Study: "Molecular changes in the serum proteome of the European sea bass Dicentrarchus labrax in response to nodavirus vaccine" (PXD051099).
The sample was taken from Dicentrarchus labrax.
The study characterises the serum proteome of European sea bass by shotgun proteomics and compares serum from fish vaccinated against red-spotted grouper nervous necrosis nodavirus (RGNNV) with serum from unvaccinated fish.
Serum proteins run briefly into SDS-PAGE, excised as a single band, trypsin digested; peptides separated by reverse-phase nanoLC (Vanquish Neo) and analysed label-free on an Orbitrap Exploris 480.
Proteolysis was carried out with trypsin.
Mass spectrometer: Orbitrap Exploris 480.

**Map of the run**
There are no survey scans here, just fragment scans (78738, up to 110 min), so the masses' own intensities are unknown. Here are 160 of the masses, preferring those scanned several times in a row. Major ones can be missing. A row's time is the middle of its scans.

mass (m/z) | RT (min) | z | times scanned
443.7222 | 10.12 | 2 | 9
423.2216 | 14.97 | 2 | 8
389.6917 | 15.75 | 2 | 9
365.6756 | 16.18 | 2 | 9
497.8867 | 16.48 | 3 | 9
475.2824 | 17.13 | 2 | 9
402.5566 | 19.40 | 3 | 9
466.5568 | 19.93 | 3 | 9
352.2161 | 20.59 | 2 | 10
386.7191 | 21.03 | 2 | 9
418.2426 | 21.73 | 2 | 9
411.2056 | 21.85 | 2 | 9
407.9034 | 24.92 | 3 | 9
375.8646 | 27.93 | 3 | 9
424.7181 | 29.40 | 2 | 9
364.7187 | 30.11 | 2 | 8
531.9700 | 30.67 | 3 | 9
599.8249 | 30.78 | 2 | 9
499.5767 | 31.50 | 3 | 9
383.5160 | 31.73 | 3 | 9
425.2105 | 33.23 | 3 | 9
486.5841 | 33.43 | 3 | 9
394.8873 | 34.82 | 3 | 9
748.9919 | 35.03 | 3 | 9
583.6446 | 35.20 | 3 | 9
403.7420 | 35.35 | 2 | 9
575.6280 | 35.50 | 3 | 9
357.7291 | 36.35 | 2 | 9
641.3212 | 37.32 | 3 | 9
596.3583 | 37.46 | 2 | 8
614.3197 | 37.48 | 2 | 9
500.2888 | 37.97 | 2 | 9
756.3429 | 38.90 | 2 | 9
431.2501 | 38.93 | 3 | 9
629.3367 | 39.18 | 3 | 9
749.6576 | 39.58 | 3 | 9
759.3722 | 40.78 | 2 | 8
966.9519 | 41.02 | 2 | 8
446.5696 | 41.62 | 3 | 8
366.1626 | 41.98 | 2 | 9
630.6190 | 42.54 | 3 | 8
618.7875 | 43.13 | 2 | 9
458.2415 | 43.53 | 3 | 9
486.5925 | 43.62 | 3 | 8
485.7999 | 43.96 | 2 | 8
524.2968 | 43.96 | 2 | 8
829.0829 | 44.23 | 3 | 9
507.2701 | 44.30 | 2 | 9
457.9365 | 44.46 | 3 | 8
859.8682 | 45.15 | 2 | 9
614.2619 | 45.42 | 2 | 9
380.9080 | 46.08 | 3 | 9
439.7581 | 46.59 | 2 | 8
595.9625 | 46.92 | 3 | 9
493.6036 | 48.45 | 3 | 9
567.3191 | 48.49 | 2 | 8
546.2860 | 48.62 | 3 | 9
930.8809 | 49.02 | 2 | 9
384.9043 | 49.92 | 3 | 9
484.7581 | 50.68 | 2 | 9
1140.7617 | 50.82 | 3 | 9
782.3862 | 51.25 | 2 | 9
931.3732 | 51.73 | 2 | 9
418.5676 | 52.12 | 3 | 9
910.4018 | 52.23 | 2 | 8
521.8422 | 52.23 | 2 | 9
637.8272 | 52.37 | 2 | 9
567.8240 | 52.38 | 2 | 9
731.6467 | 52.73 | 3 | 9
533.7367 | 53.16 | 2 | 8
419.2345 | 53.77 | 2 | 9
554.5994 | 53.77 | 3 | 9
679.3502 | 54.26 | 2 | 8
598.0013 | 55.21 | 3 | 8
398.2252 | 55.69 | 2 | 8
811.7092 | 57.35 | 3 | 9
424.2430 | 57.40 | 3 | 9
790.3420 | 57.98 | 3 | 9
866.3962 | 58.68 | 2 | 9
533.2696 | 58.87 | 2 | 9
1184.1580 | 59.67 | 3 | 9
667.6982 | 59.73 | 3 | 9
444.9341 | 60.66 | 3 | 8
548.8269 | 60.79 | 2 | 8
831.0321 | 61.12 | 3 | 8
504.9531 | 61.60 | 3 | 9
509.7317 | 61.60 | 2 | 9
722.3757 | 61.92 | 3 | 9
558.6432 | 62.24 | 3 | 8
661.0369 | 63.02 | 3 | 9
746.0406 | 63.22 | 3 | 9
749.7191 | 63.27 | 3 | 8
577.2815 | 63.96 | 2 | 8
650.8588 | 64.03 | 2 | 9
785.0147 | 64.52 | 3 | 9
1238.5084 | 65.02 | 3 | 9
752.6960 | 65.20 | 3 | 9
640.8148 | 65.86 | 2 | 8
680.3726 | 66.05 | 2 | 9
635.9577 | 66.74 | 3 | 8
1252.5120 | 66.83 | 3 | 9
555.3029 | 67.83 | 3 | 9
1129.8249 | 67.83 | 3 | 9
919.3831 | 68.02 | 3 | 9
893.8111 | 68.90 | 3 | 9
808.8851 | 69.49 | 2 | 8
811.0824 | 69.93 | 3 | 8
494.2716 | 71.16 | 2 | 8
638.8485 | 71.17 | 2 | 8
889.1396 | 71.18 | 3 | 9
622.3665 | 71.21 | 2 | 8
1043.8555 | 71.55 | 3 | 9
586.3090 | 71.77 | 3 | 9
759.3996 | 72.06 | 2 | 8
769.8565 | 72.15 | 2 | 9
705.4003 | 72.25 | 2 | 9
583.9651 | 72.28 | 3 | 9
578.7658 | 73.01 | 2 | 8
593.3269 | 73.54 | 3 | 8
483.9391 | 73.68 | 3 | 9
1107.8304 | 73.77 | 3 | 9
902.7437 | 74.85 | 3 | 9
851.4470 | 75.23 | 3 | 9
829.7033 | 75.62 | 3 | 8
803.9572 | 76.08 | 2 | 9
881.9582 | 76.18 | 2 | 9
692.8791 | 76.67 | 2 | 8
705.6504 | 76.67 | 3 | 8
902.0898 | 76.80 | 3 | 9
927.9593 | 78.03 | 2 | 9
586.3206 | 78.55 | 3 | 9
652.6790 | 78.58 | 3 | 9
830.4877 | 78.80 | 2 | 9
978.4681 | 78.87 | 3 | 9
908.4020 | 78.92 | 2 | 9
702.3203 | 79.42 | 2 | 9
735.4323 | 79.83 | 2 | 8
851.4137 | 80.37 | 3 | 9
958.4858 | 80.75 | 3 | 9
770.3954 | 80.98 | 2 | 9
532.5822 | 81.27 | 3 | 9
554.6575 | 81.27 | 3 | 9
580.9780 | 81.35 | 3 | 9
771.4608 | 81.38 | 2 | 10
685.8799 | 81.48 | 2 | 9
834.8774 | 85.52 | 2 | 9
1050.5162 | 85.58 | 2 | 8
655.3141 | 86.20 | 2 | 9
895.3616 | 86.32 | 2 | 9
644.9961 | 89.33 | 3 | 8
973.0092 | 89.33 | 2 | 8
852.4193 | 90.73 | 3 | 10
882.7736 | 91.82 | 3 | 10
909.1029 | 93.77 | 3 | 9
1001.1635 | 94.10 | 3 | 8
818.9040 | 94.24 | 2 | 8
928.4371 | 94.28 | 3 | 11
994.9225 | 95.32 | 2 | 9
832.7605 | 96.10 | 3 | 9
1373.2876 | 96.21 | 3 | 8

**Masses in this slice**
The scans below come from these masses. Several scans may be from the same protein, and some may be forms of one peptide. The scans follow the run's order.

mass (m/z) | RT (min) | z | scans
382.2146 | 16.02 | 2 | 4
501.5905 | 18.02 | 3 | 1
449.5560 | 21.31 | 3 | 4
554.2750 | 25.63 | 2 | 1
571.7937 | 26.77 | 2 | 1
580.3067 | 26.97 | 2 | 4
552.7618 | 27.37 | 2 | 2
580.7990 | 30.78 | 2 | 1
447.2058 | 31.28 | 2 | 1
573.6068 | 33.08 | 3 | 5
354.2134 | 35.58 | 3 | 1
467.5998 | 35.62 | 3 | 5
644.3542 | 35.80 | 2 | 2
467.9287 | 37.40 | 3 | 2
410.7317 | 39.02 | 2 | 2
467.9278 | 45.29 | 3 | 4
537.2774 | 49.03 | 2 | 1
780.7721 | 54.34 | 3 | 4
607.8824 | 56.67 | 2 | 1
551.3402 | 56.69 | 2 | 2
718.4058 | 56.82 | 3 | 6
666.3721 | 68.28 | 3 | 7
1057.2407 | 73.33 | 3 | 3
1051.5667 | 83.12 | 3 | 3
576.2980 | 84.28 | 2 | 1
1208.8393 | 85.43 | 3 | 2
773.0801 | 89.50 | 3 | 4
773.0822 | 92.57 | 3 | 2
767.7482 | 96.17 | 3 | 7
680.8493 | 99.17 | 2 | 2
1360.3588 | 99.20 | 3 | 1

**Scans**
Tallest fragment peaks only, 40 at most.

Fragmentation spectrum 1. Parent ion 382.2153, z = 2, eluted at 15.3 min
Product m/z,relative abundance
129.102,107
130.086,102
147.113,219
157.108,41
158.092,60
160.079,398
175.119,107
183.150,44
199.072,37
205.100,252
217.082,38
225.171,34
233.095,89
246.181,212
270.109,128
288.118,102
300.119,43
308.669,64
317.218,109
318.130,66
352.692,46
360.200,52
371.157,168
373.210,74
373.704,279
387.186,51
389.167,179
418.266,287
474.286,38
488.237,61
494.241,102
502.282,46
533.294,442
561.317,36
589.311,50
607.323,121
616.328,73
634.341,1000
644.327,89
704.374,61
Candidates: not identified

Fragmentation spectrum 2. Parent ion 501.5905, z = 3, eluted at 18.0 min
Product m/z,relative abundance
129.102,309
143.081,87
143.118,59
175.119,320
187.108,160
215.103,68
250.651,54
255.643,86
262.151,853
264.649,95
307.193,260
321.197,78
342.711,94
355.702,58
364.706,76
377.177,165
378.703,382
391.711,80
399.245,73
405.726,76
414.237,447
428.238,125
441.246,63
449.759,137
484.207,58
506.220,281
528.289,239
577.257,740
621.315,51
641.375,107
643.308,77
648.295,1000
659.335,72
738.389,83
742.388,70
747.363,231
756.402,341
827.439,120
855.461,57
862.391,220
Candidates:
1. RNKEIDVAAEDSR, secure
Peak assignments: 175.119 y1, 262.151 y2, 377.177 y3, 506.220 y4, 577.257 y5, 648.295 y6, 747.363 y7, 862.391 y8, 399.245 b3, 528.289 b4, 264.649 b4^2, 641.375 b5, 756.402 b6, 378.703 b6^2, 855.461 b7, 428.238 b7^2, 621.315 b11^2, 255.643 b4-H2O^2, 738.389 b6-H2O, 143.081 internal-AA, 187.108 internal-DV-CO, 215.103 internal-DV

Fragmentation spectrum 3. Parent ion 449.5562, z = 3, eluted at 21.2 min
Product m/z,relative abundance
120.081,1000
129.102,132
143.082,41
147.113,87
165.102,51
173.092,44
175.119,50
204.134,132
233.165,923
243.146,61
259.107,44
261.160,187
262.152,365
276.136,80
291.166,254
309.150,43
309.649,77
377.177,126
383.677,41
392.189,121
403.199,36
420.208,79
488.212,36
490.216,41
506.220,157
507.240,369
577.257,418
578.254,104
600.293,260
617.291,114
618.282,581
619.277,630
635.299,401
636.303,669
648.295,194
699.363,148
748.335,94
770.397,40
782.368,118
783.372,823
Compared with scan 2, this peptide measures about 156.10 Da lighter. Shared peaks include scan 2's y1, y2, y3, y4, y5 and y6. Moved by the same mass: that scan's b3 to 243.146 (b2 here), b6 to 600.293 (b5 here), b7 to 699.363 (b6 here).
Candidates:
1. NKEIDVAAEDSR, secure
Peak assignments: 175.119 y1, 262.152 y2, 377.177 y3, 506.220 y4, 577.257 y5, 648.295 y6, 243.146 b2, 600.293 b5, 699.363 b6, 770.397 b7, 488.212 y4-H2O, 578.254 b11-NH3^2
Looks chimeric with: LFQSESGK (2+, m/z 448.23): 147.113 y1, 204.134 y2, 261.160 b2, 291.166 y3, 420.208 y4, 507.240 y5, 635.299 y6, 782.368 y7

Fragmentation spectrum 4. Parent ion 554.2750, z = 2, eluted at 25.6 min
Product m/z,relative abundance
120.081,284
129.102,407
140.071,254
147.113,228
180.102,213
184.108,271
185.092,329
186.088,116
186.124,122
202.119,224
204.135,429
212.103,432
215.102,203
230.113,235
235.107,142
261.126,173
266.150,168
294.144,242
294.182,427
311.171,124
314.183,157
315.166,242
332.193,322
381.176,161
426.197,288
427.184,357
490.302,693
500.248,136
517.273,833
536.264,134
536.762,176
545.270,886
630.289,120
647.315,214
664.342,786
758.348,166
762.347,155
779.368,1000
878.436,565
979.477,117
Candidates:
1. QGFDAINQSK, uncertain
Peak assignments: 147.113 y1, 979.477 y9, 186.088 b2, 129.102 y1-H2O, 545.270 prec-H2O^2, 120.081 Imm-F

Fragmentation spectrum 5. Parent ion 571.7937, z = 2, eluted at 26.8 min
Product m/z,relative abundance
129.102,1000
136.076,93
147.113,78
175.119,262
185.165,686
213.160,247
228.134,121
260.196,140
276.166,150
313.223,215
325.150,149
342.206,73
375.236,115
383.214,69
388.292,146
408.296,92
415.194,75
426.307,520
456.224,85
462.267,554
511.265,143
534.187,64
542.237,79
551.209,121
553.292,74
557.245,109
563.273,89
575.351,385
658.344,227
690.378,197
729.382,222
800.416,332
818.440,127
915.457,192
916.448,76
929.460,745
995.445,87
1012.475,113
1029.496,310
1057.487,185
Candidates:
1. INN(-17.03)QDISVTR, favoured
Peak assignments: 175.119 y1, 276.166 y2, 375.236 y3, 462.267 y4, 575.351 y5, 690.378 y6, 818.440 y7, 915.457 y8, 1029.496 y9, 228.134 b2, 325.150 b3, 1012.475 y9-NH3, 551.209 b5-NH3

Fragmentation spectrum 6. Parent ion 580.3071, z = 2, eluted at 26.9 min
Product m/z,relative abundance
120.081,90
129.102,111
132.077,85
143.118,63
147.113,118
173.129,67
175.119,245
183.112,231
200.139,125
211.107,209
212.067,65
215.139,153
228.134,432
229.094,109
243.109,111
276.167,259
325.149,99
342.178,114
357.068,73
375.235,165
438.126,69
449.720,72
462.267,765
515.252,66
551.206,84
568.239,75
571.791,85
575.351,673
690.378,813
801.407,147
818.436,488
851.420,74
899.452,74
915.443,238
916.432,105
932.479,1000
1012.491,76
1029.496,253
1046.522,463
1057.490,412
Candidates:
1. INNQDISVTR, secure
Peak assignments: 175.119 y1, 276.167 y2, 375.235 y3, 462.267 y4, 575.351 y5, 690.378 y6, 818.436 y7, 932.479 y8, 1046.522 y9, 228.134 b2, 342.178 b3, 801.407 y7-NH3, 1029.496 y9-NH3, 515.252 y9-NH3^2, 211.107 b2-NH3, 325.149 b3-NH3, 568.239 b5-NH3, 200.139 a2, 571.791 prec-NH3^2, 229.094 internal-NN, 243.109 internal-NQ

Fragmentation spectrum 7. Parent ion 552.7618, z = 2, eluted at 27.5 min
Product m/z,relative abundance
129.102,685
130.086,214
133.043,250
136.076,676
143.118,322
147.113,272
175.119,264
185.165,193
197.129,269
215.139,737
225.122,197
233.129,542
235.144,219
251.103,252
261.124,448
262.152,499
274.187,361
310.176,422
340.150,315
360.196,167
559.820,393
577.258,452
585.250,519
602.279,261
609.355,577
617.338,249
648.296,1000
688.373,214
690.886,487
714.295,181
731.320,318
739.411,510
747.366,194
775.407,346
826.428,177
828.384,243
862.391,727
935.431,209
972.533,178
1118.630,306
Relative to scan 3, the neutral mass is about 242.14 Da lighter. Recurring here: scan 3's y1, y2, y5 and y6.
Candidates:
1. EIDVAAEDSR, secure
Peak assignments: 175.119 y1, 262.152 y2, 577.258 y5, 648.296 y6, 747.366 y7, 862.391 y8, 225.122 b2-H2O, 340.150 b3-H2O, 215.139 a2

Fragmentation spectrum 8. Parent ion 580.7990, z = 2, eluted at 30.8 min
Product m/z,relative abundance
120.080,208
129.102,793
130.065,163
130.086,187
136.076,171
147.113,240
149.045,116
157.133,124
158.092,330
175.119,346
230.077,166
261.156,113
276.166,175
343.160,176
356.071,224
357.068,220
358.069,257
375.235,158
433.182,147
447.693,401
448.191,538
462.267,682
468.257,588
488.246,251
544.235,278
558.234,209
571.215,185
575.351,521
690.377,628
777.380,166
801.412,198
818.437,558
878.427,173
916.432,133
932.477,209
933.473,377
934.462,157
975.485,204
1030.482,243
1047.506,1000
Relative to scan 6, the neutral mass is about 0.98 Da heavier. Recurring here: scan 6's y1, y2, y3, y4, y5, y6 and y7. Moved by the same mass: scan 6's b3 to 343.160, y9 to 1047.506.
Candidates:
1. INN(+0.98)QDISVTR, favoured
2. IN(+0.98)NQDISVTR, outside chance
These differ only in where the modification sits.
Peak assignments for the first candidate: 175.119 y1, 276.166 y2, 375.235 y3, 462.267 y4, 575.351 y5, 690.377 y6, 818.437 y7, 1047.506 y9, 343.160 b3, 158.092 y1-NH3, 801.412 y7-NH3, 916.432 y8-NH3, 1030.482 y9-NH3, 230.077 internal-NN(+0.98)

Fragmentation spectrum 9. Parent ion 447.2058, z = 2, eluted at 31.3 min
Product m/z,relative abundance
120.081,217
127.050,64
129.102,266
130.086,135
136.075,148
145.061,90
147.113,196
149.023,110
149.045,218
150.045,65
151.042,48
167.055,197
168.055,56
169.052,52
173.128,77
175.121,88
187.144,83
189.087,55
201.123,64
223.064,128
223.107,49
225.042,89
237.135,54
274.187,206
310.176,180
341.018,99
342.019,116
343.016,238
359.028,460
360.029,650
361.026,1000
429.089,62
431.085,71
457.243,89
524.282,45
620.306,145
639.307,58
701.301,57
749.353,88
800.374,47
Candidates:
1. GSEYFYK, secure
Peak assignments: 147.113 y1, 310.176 y2, 457.243 y3, 620.306 y4, 749.353 y5, 145.061 b2, 129.102 y1-H2O, 130.086 y1-NH3, 127.050 b2-H2O, 120.081 Imm-F, 136.075 Imm-Y

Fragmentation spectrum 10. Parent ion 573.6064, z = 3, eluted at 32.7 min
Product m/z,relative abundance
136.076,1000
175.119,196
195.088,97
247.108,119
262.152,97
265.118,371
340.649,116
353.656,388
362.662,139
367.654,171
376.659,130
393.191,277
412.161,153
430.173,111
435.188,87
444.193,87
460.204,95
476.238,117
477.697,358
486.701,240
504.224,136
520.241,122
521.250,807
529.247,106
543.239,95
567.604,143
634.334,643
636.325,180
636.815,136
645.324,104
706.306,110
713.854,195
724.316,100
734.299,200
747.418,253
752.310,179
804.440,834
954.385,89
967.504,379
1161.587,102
Candidates:
1. YQ(+0.98)GVEEHQNLLMEK, outside chance
2. AWKSTEHNMGMALSR, outside chance
Peak assignments for the first candidate: 747.418 y6, 713.854 y12^2, 476.238 y12^3, 486.701 b8^2, 954.385 b8-H2O, 477.697 b8-H2O^2, 265.118 a2, 567.604 prec-H2O^3, 136.076 Imm-Y

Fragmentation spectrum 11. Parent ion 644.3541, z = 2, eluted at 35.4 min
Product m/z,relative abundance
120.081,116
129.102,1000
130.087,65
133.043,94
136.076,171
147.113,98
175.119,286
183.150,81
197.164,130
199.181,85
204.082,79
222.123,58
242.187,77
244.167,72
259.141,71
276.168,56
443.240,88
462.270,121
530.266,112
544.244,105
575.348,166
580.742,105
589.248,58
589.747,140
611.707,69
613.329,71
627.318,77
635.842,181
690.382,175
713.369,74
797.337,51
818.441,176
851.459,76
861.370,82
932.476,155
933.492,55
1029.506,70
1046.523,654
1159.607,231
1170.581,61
Compared with scan 6, this peptide measures about 128.09 Da heavier. Shared peaks include scan 6's y1, y2, y4, y5, y6, y7, y8 and y9.
Candidates:
1. KINNQDISVTR, secure
Peak assignments: 175.119 y1, 276.168 y2, 462.270 y4, 575.348 y5, 690.382 y6, 818.441 y7, 932.476 y8, 1046.523 y9, 1159.607 y10, 242.187 b2, 713.369 b6, 259.141 y2-NH3, 1029.506 y9-NH3, 635.842 prec-NH3^2

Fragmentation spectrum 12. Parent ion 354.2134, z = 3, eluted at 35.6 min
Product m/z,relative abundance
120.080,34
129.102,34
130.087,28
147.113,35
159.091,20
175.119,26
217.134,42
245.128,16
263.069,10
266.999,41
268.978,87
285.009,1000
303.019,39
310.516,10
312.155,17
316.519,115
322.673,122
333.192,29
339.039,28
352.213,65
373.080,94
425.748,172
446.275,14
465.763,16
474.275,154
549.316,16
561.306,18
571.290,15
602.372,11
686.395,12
Candidates:
1. IPFTASLRR, secure
Peak assignments: 175.119 y1, 602.372 y5, 352.213 y6^2, 425.748 y7^2, 474.275 y8^2, 316.519 y8^3, 686.395 y6-NH3, 465.763 y8-NH3^2, 120.080 Imm-F

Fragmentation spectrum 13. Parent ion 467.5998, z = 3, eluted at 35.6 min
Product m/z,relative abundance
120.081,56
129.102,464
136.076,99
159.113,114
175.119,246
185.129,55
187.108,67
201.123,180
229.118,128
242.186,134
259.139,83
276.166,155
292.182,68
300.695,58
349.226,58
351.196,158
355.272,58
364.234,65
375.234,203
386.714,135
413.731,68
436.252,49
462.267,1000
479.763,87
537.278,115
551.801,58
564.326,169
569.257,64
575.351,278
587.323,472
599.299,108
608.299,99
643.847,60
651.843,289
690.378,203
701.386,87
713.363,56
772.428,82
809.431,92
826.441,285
Relative to scan 11, the neutral mass is about 113.08 Da heavier. Recurring here: scan 11's y1, y2, y4, y5 and y6. Moved by the same mass: scan 11's b2 to 355.272 (b3 here), b6 to 826.441 (b7 here).
Candidates:
1. LKINNQDISVTR, secure
Peak assignments: 175.119 y1, 276.166 y2, 375.234 y3, 462.267 y4, 575.351 y5, 690.378 y6, 242.186 b2, 355.272 b3, 292.182 b5^2, 826.441 b7, 259.139 y2-NH3, 159.113 internal-SV-CO, 187.108 internal-SV, 201.123 internal-IS, 229.118 internal-DI

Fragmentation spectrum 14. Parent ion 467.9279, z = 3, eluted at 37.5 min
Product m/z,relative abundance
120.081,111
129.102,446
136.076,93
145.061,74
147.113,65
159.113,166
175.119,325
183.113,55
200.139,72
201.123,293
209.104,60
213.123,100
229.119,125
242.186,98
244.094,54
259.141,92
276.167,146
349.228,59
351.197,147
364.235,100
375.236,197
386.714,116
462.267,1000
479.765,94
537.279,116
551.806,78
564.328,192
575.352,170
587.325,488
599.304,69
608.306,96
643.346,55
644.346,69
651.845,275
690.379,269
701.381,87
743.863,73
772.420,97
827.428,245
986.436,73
Candidates:
1. LKIN(+0.98)NQDISVTR, uncertain
2. LKINN(+0.98)QDISVTR, outside chance
3. LKINNQ(+0.98)DISVTR, outside chance
These differ only in where the modification sits.
Peak assignments for the first candidate: 175.119 y1, 276.167 y2, 375.236 y3, 462.267 y4, 575.352 y5, 690.379 y6, 242.186 b2, 827.428 b7, 259.141 y2-NH3

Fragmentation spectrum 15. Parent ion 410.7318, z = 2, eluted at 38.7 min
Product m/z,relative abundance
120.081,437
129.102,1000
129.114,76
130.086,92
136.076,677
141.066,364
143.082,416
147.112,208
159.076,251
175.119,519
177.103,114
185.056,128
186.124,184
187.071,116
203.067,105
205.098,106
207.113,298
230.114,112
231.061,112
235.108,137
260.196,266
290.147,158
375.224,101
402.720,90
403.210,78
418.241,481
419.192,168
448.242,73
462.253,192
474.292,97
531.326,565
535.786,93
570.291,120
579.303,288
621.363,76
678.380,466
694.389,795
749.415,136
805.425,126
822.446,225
Candidates:
1. AAGFVDIK, secure
Peak assignments: 147.112 y1, 260.196 y2, 375.224 y3, 474.292 y4, 621.363 y5, 678.380 y6, 749.415 y7, 143.082 b2, 129.102 y1-H2O, 130.086 y1-NH3, 419.192 internal-GFVD, 120.081 Imm-F

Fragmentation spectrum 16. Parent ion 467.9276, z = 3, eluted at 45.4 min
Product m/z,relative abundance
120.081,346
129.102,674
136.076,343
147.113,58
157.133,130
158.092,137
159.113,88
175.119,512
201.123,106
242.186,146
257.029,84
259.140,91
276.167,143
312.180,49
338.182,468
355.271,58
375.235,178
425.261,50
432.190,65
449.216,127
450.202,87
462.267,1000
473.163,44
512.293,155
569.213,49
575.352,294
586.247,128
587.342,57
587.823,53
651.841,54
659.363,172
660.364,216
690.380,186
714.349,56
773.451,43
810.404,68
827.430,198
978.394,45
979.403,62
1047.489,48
Candidates:
1. LKINN(+0.98)QDISVTR, uncertain
2. LKIN(+0.98)NQDISVTR, uncertain
3. LKINNQ(+0.98)DISVTR, outside chance
These differ only in where the modification sits.
Peak assignments for the first candidate: 175.119 y1, 276.167 y2, 375.235 y3, 462.267 y4, 575.352 y5, 690.380 y6, 242.186 b2, 355.271 b3, 827.430 b7, 158.092 y1-NH3, 259.140 y2-NH3, 810.404 b7-NH3, 201.123 internal-IS, 473.163 internal-NN(+0.98)QD

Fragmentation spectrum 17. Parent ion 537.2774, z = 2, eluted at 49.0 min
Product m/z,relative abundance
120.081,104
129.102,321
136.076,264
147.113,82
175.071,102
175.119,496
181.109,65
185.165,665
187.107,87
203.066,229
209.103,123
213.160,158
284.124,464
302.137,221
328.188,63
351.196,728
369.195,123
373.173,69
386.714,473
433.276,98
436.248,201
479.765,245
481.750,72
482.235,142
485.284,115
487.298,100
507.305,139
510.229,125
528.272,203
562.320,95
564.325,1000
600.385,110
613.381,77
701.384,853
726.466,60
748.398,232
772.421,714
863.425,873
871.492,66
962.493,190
Candidates:
1. DSVAHGGFKR, secure
Peak assignments: 175.119 y1, 507.305 y4, 564.325 y5, 701.384 y6, 351.196 y6^2, 772.421 y7, 386.714 y7^2, 871.492 y8, 436.248 y8^2, 479.765 y9^2, 203.066 b2, 302.137 b3, 373.173 b4, 510.229 b5, 175.071 a2, 482.235 a5, 528.272 prec-H2O^2, 181.109 internal-AH-CO, 187.107 internal-SV, 209.103 internal-AH, 120.081 Imm-F

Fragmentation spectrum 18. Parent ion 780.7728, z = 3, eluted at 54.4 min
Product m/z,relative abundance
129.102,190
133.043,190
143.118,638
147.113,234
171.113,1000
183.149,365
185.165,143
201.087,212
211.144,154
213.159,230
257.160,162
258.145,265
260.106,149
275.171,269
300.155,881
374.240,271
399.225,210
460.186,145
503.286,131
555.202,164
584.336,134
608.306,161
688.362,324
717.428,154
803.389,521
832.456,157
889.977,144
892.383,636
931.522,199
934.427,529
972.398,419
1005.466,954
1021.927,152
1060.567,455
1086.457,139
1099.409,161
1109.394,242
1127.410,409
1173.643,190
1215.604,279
Candidates:
1. IVIHVKPDQHIEVDTAGITVR, probable
Peak assignments: 717.428 y7, 832.456 y8, 931.522 y9, 1060.567 y10, 1173.643 y11, 889.977 y16^2, 213.159 b2, 584.336 b10^2, 257.160 y2-NH3, 185.165 a2
Looks chimeric with: VAEVC(+57.02)PDC(+57.02)SSPIAM(+15.99)DNAEVQK (3+, m/z 779.35): 147.113 y1, 171.113 b2, 275.171 y2, 300.155 b3, 374.240 y3, 399.225 b4, 503.286 y4, 688.362 y6, 803.389 y7

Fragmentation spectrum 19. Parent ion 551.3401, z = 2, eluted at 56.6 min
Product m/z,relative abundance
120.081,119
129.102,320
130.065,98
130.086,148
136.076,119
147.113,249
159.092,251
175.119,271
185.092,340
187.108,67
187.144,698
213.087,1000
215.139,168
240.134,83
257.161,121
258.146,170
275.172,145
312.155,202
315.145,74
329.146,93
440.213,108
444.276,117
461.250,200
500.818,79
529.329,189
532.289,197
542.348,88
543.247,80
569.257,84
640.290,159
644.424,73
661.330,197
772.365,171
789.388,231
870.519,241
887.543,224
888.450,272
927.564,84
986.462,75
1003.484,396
Candidates:
1. TIGSVTVIRR, favoured
Peak assignments: 175.119 y1, 644.424 y5, 887.543 y8, 444.276 y8^2, 500.818 y9^2, 215.139 b2, 927.564 b9, 870.519 y8-NH3, 187.144 a2, 240.134 internal-IGS-H2O, 258.146 internal-IGS

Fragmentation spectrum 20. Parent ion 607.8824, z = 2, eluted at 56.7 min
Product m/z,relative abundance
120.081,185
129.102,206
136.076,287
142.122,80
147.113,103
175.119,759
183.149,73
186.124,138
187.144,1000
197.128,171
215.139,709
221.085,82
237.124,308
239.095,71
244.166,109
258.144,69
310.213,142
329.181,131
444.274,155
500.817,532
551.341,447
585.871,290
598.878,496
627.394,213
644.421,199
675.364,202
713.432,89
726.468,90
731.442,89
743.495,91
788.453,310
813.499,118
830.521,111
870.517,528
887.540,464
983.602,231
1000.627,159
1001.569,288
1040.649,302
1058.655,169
Candidates:
1. LTIGSVTVIRR, secure
Peak assignments: 175.119 y1, 644.421 y5, 743.495 y6, 830.521 y7, 887.540 y8, 444.274 y8^2, 1000.627 y9, 500.817 y9^2, 551.341 y10^2, 215.139 b2, 1040.649 b10, 627.394 y5-NH3, 726.468 y6-NH3, 813.499 y7-NH3, 870.517 y8-NH3, 983.602 y9-NH3, 197.128 b2-H2O, 310.213 b3-H2O, 187.144 a2, 598.878 prec-H2O^2, 258.144 internal-IGS

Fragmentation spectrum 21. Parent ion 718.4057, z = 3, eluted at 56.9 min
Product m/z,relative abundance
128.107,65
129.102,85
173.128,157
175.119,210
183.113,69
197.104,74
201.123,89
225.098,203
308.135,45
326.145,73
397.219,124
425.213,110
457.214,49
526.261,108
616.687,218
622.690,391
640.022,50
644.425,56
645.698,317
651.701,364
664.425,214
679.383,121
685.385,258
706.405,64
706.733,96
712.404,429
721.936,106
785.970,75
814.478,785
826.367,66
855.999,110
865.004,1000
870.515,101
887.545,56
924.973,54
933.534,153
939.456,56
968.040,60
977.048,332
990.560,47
Compared with scan 20, this peptide measures about 938.45 Da heavier. The peaks in common include that scan's y1, y5 and y8.
Candidates:
1. VTSHTGQDLLTIGSVTVIRR, secure
Peak assignments: 175.119 y1, 644.425 y5, 887.545 y8, 664.425 y12^2, 721.936 y13^2, 785.970 y14^2, 814.478 y15^2, 865.004 y16^2, 933.534 y17^2, 622.690 y17^3, 977.048 y18^2, 651.701 y18^3, 685.385 y19^3, 201.123 b2, 425.213 b4, 526.261 b5, 826.367 b8, 939.456 b9, 870.515 y8-NH3, 855.999 y16-H2O^2, 968.040 y18-H2O^2, 183.113 b2-H2O, 173.128 a2, 397.219 a4, 712.404 prec-H2O^3, 197.104 internal-SH-CO, 225.098 internal-SH, 308.135 internal-TSH-H2O, 326.145 internal-TSH

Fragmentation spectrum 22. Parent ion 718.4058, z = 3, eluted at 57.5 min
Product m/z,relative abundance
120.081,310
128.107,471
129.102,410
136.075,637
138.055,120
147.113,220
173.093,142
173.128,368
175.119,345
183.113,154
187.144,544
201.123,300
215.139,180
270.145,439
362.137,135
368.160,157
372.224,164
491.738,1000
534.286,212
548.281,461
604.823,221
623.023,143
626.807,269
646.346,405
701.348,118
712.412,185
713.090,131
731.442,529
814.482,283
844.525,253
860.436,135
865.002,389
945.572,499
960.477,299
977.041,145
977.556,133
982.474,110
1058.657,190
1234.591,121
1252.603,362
Candidates:
1. RVTSHTGQDLLTIGSVTVIR, probable
Peak assignments: 175.119 y1, 731.442 y7, 844.525 y8, 945.572 y9, 1058.657 y10, 982.474 b9, 491.738 b9^2, 548.281 b10^2, 604.823 b11^2, 120.081 b2-NH3^2, 646.346 b12-H2O^2

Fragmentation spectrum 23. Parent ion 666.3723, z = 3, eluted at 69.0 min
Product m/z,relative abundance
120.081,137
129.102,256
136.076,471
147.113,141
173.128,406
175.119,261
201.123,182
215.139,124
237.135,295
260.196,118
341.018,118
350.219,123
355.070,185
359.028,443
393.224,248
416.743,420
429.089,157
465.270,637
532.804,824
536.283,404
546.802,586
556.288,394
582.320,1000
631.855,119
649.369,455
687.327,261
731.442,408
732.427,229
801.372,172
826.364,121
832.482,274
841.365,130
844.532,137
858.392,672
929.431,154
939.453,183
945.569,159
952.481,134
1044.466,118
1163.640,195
Against scan 21, the neutral mass is about 156.10 Da lighter. Shared peaks include scan 21's b2, b8, b9 and y1. Moved by the same mass: scan 21's y8 to 731.442 (y7 here).
Candidates:
1. VTSHTGQDLLTIGSVTVIR, probable
Peak assignments: 175.119 y1, 731.442 y7, 844.532 y8, 945.569 y9, 201.123 b2, 826.364 b8, 939.453 b9, 173.128 a2
Looks chimeric with: VHLDAITSDNAGNMYAFR (3+, m/z 665.65): 237.135 b2, 350.219 b3, 393.224 y3, 536.283 b5, 556.288 y4, 649.369 b6, 687.327 y5, 801.372 y6, 858.392 y7, 929.431 y8

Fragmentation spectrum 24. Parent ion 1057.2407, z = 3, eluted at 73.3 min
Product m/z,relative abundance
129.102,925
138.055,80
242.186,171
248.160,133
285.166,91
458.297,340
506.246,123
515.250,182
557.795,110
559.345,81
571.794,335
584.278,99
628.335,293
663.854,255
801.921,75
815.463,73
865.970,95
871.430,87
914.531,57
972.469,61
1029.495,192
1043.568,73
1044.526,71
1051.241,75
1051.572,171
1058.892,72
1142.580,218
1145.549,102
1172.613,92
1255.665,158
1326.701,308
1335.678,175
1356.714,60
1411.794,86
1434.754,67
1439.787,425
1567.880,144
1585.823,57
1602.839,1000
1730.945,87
Candidates:
1. QRPSDTSVTGILALKPAVYEEVQQTPITK, secure
Peak assignments: 248.160 y2, 458.297 y4, 559.345 y5, 815.463 y7, 914.531 y8, 1043.568 y9, 1172.613 y10, 1335.678 y11, 1434.754 y12, 1602.839 y14, 801.921 y14^2, 1730.945 y15, 865.970 y15^2, 285.166 b2, 584.278 b5, 871.430 b8, 972.469 b9, 1029.495 b10, 515.250 b10^2, 1142.580 b11, 571.794 b11^2, 1255.665 b12, 628.335 b12^2, 1326.701 b13, 663.854 b13^2, 1439.787 b14, 1567.880 b15, 1356.714 b25^2, 129.102 y1-H2O, 1585.823 y14-NH3, 506.246 b10-H2O^2, 1411.794 a14, 1051.241 prec-H2O^3, 1051.572 prec-NH3^3, 242.186 internal-LK

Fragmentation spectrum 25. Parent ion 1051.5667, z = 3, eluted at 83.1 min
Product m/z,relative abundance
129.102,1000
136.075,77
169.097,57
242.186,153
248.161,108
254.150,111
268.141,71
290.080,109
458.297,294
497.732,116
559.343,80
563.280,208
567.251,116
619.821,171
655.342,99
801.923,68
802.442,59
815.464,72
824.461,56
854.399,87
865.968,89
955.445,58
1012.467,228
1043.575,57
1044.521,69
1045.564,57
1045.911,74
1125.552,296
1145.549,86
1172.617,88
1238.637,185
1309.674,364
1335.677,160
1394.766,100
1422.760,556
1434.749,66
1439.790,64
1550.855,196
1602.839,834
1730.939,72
Compared with scan 24, the neutral mass is about 17.02 Da lighter. Shared peaks include that scan's y9, y10, y11, y12, y14, y14^2, y15 and y15^2. Shifted by that mass: that scan's b2 to 268.141, b5 to 567.251, b8 to 854.399, b9 to 955.445, b10 to 1012.467.
Candidates:
1. (-17.03)-QRPSDTSVTGILALKPAVYEEVQQTPITK, secure
Peak assignments: 248.161 y2, 458.297 y4, 559.343 y5, 815.464 y7, 1043.575 y9, 1172.617 y10, 1335.677 y11, 1434.749 y12, 1602.839 y14, 801.923 y14^2, 1730.939 y15, 865.968 y15^2, 1394.766 y26^2, 268.141 b2, 567.251 b5, 854.399 b8, 955.445 b9, 1012.467 b10, 1125.552 b11, 563.280 b11^2, 1238.637 b12, 619.821 b12^2, 1309.674 b13, 655.342 b13^2, 1422.760 b14, 1550.855 b15, 824.461 b16^2, 129.102 y1-H2O, 497.732 b10-H2O^2, 1045.564 prec-H2O^3, 169.097 internal-PA, 242.186 internal-LK, 136.075 Imm-Y

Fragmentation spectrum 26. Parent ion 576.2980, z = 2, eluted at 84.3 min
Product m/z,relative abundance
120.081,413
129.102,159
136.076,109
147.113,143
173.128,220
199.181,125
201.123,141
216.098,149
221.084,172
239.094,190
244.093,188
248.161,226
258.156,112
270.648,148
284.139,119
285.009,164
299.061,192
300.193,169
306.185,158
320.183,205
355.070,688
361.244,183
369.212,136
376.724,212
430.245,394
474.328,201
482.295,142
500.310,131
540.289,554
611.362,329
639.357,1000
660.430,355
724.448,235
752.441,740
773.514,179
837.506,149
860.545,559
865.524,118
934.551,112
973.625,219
Candidates:
1. NEAFFLPWK, probable
Peak assignments: 147.113 y1, 430.245 y3, 244.093 b2, 129.102 y1-H2O, 216.098 a2, 120.081 Imm-F

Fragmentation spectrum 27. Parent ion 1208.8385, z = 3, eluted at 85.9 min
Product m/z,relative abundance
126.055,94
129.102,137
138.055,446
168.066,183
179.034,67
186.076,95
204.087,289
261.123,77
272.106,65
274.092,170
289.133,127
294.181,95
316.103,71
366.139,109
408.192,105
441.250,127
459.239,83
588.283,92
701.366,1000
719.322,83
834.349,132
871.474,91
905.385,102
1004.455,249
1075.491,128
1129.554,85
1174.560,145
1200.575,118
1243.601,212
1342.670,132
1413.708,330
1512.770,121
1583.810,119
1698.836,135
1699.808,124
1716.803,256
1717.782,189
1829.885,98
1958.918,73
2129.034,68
Candidates: no confident match

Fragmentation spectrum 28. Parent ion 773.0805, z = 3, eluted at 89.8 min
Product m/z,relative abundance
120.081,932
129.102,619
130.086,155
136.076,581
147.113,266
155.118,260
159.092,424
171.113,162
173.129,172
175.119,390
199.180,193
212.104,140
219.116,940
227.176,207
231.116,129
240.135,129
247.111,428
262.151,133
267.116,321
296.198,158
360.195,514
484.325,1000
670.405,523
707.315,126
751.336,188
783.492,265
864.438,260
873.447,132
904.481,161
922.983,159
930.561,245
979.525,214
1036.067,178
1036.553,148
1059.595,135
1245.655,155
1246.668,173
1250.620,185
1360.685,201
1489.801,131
Candidates:
1. M(+15.99)VILVQEKDGEEFLWPVLR, secure
Peak assignments: 175.119 y1, 484.325 y4, 670.405 y5, 783.492 y6, 930.561 y7, 1059.595 y8, 1245.655 y10, 1360.685 y11, 873.447 y14^2, 922.983 y15^2, 979.525 y16^2, 1036.067 y17^2, 247.111 b2, 360.195 b3, 864.438 y14-H2O^2, 296.198 b3-CH4SO, 219.116 a2, 199.180 internal-IL-CO, 227.176 internal-IL, 120.081 Imm-F, 159.092 Imm-W, 1246.668 y10 13C

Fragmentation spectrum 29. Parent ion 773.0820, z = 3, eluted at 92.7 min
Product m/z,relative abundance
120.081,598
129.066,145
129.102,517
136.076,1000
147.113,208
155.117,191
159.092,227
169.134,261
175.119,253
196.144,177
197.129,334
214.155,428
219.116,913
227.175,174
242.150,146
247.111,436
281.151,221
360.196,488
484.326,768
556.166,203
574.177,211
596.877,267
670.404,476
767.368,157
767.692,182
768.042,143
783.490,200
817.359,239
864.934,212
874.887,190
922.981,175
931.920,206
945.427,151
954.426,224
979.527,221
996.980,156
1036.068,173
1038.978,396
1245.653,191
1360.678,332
The same precursor as scan 28, but 3 min later. The peaks in common include that scan's y4, y5, y6, y10, y11, y15^2, y16^2 and y17^2.
Candidates:
1. M(+15.99)VILVQEKDGEEFLWPVLR, secure
Peak assignments: 175.119 y1, 484.326 y4, 670.404 y5, 783.490 y6, 1245.653 y10, 1360.678 y11, 922.981 y15^2, 979.527 y16^2, 1036.068 y17^2, 247.111 b2, 360.196 b3, 864.934 y14-NH3^2, 219.116 a2, 169.134 internal-PV-CO, 197.129 internal-PV, 227.175 internal-IL, 120.081 Imm-F, 159.092 Imm-W

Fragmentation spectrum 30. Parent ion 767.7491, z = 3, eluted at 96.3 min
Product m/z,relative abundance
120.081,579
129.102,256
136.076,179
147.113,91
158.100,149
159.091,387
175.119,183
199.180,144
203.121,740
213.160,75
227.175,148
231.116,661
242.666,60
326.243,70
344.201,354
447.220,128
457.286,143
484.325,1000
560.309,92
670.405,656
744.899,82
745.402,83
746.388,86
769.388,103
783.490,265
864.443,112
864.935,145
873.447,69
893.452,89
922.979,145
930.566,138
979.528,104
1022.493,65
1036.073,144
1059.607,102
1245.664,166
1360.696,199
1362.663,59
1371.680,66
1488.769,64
Against scan 28, the neutral mass is about 15.99 Da lighter. Shared peaks include that scan's y7, y8, y10, y11, y14^2, y15^2, y16^2 and y17^2. Moved by the same mass: scan 28's b2 to 231.116, b3 to 344.201.
Candidates:
1. MVILVQEKDGEEFLWPVLR, secure
Peak assignments: 175.119 y1, 484.325 y4, 242.666 y4^2, 670.405 y5, 783.490 y6, 930.566 y7, 1059.607 y8, 1245.664 y10, 1360.696 y11, 1488.769 y12, 744.899 y12^2, 873.447 y14^2, 922.979 y15^2, 979.528 y16^2, 1036.073 y17^2, 231.116 b2, 344.201 b3, 457.286 b4, 1371.680 b12, 864.443 y14-H2O^2, 864.935 y14-NH3^2, 203.121 a2, 199.180 internal-IL-CO, 213.160 internal-VI, 227.175 internal-IL, 326.243 internal-VIL, 120.081 Imm-F, 159.091 Imm-W, 745.402 y12^2 13C

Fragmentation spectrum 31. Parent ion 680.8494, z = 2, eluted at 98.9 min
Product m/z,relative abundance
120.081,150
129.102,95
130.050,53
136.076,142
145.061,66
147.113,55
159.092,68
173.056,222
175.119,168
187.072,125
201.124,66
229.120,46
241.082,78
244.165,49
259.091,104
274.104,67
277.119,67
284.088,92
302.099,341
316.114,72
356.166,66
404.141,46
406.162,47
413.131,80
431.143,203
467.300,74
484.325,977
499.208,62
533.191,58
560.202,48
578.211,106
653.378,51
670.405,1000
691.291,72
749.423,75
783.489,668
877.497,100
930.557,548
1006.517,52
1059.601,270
Compared with scan 30, this peptide measures about 940.54 Da lighter. The peaks in common include scan 30's y1, y4, y5, y6, y7 and y8. Moved by the same mass: that scan's b12 to 431.143 (b4 here).
Candidates:
1. DGEEFLWPVLR, secure
Peak assignments: 175.119 y1, 484.325 y4, 670.405 y5, 783.489 y6, 930.557 y7, 1059.601 y8, 173.056 b2, 302.099 b3, 431.143 b4, 578.211 b5, 691.291 b6, 467.300 y4-NH3, 653.378 y5-NH3, 284.088 b3-H2O, 413.131 b4-H2O, 560.202 b5-H2O, 145.061 a2, 274.104 a3, 187.072 internal-GE, 241.082 internal-EE-H2O, 259.091 internal-EE, 277.119 internal-EF, 316.114 internal-GEE, 406.162 internal-EEF, 120.081 Imm-F, 159.092 Imm-W

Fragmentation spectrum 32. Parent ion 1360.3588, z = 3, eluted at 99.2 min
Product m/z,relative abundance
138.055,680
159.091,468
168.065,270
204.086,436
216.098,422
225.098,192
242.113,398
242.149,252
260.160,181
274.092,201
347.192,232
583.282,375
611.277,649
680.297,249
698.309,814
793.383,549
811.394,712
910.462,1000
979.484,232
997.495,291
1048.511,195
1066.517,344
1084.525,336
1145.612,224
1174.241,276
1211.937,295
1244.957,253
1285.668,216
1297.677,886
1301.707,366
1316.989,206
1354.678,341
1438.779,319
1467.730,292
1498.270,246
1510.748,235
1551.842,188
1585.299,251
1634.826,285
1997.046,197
Candidates:
1. STAVDHSIVSSPTLDC(+57.02)WLLSAESALHRPLNDFIVSQI, probable
Peak assignments: 260.160 y2, 347.192 y3, 1145.612 y10, 1438.779 y12, 1997.046 y18, 1498.270 y26^2, 1585.299 y28^2, 1634.826 y29^2, 611.277 b6, 698.309 b7, 811.394 b8, 910.462 b9, 997.495 b10, 1084.525 b11, 1510.748 b15, 1467.730 b27^2, 242.149 y2-H2O, 242.113 b3-H2O, 680.297 b7-H2O, 793.383 b8-H2O, 979.484 b10-H2O, 1066.517 b11-H2O, 583.282 a6, 1354.678 prec-NH3^3, 216.098 internal-SQ, 225.098 internal-HS, 159.091 Imm-W

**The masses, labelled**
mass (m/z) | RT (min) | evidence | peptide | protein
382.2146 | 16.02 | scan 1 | no label | -
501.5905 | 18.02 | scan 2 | RNKEIDVAAEDSR | Inter-alpha-trypsin inhibitor heavy chain 3b, tandem duplicate 1 (A0A8P4KPX1)
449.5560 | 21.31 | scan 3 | NKEIDVAAEDSR | Inter-alpha-trypsin inhibitor heavy chain 3b, tandem duplicate 1 (A0A8P4KPX1)
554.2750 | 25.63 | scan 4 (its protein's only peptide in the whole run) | QGFDAINQSK (only a guess) | Kinesin light chain (A0A8P4GQU3), if the peptide is right (rests on one peptide)
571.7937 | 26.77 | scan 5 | INN(-17.03)QDISVTR (uncertain) | Inter-alpha-trypsin inhibitor heavy chain 3b, tandem duplicate 1 (A0A8P4KPX1), if the peptide is right
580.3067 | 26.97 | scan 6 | INNQDISVTR | Inter-alpha-trypsin inhibitor heavy chain 3b, tandem duplicate 1 (A0A8P4KPX1)
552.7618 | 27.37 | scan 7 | EIDVAAEDSR | Inter-alpha-trypsin inhibitor heavy chain 3b, tandem duplicate 1 (A0A8P4KPX1)
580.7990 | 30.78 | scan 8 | INN(+0.98)QDISVTR (site uncertain) | Inter-alpha-trypsin inhibitor heavy chain 3b, tandem duplicate 1 (A0A8P4KPX1)
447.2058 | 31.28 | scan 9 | GSEYFYK | Natterin-3-like (A0A8P4G912)
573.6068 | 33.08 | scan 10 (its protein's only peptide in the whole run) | YQ(+0.98)GVEEHQNLLMEK (only a guess) | cdk5rap2, if the peptide is right (rests on one peptide)
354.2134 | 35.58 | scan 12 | IPFTASLRR | Natterin-3-like (A0A8P4G912)
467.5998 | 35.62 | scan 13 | LKINNQDISVTR | Inter-alpha-trypsin inhibitor heavy chain 3b, tandem duplicate 1 (A0A8P4KPX1)
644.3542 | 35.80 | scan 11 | KINNQDISVTR | Inter-alpha-trypsin inhibitor heavy chain 3b, tandem duplicate 1 (A0A8P4KPX1)
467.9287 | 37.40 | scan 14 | LKIN(+0.98)NQDISVTR (site uncertain) | Inter-alpha-trypsin inhibitor heavy chain 3b, tandem duplicate 1 (A0A8P4KPX1)
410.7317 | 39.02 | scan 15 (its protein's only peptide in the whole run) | AAGFVDIK | spaca4l (rests on one peptide)
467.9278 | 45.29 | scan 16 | LKINN(+0.98)QDISVTR (site uncertain) | Inter-alpha-trypsin inhibitor heavy chain 3b, tandem duplicate 1 (A0A8P4KPX1)
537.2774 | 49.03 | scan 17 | DSVAHGGFKR | Inter-alpha-trypsin inhibitor heavy chain 3b, tandem duplicate 1 (A0A8P4KPX1)
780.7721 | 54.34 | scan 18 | IVIHVKPDQHIEVDTAGITVR | Inter-alpha-trypsin inhibitor heavy chain 3b, tandem duplicate 1 (A0A8P4KPX1)
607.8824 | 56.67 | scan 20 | LTIGSVTVIRR | Inter-alpha-trypsin inhibitor heavy chain 3b, tandem duplicate 1 (A0A8P4KPX1)
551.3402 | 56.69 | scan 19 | TIGSVTVIRR (uncertain) | Inter-alpha-trypsin inhibitor heavy chain 3b, tandem duplicate 1 (A0A8P4KPX1), if the peptide is right
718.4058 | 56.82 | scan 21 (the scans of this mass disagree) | VTSHTGQDLLTIGSVTVIRR | Inter-alpha-trypsin inhibitor heavy chain 3b, tandem duplicate 1 (A0A8P4KPX1)
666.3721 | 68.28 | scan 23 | VTSHTGQDLLTIGSVTVIR | Inter-alpha-trypsin inhibitor heavy chain 3b, tandem duplicate 1 (A0A8P4KPX1)
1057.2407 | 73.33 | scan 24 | QRPSDTSVTGILALKPAVYEEVQQTPITK | Inter-alpha-trypsin inhibitor heavy chain 3b, tandem duplicate 1 (A0A8P4KPX1)
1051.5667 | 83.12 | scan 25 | (-17.03)-QRPSDTSVTGILALKPAVYEEVQQTPITK | Inter-alpha-trypsin inhibitor heavy chain 3b, tandem duplicate 1 (A0A8P4KPX1)
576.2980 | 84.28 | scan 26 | NEAFFLPWK | Natterin-3-like (A0A8P4G912)
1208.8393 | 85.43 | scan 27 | no label | -
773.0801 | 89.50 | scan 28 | M(+15.99)VILVQEKDGEEFLWPVLR | Inter-alpha-trypsin inhibitor heavy chain 3b, tandem duplicate 1 (A0A8P4KPX1)
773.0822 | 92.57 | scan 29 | M(+15.99)VILVQEKDGEEFLWPVLR | Inter-alpha-trypsin inhibitor heavy chain 3b, tandem duplicate 1 (A0A8P4KPX1)
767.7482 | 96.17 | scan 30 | MVILVQEKDGEEFLWPVLR | Inter-alpha-trypsin inhibitor heavy chain 3b, tandem duplicate 1 (A0A8P4KPX1)
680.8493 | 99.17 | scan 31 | DGEEFLWPVLR | Inter-alpha-trypsin inhibitor heavy chain 3b, tandem duplicate 1 (A0A8P4KPX1)
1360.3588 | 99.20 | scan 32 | STAVDHSIVSSPTLDC(+57.02)WLLSAESALHRPLNDFIVSQI | Inter-alpha-trypsin inhibitor heavy chain 3b, tandem duplicate 1 (A0A8P4KPX1)

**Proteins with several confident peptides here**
- Scans 2, 3, 6, 7, 8, 11, 13, 14, 16, 17, 18, 20, 21, 22, 23, 24, 25, 28, 29, 30, 31 and 32: 16 peptides of Inter-alpha-trypsin inhibitor heavy chain 3b, tandem duplicate 1 (LOC127372346, A0A8P4KPX1). These scans cover residues 756-786 and 790-919 of its 919 residues. Scans 5 and 19 may belong here too.
- Scans 9, 12 and 26: 3 peptides of Natterin-3-like (LOC127376478, A0A8P4G912). These scans cover residues 189-204 and 344-352 of its 393 residues.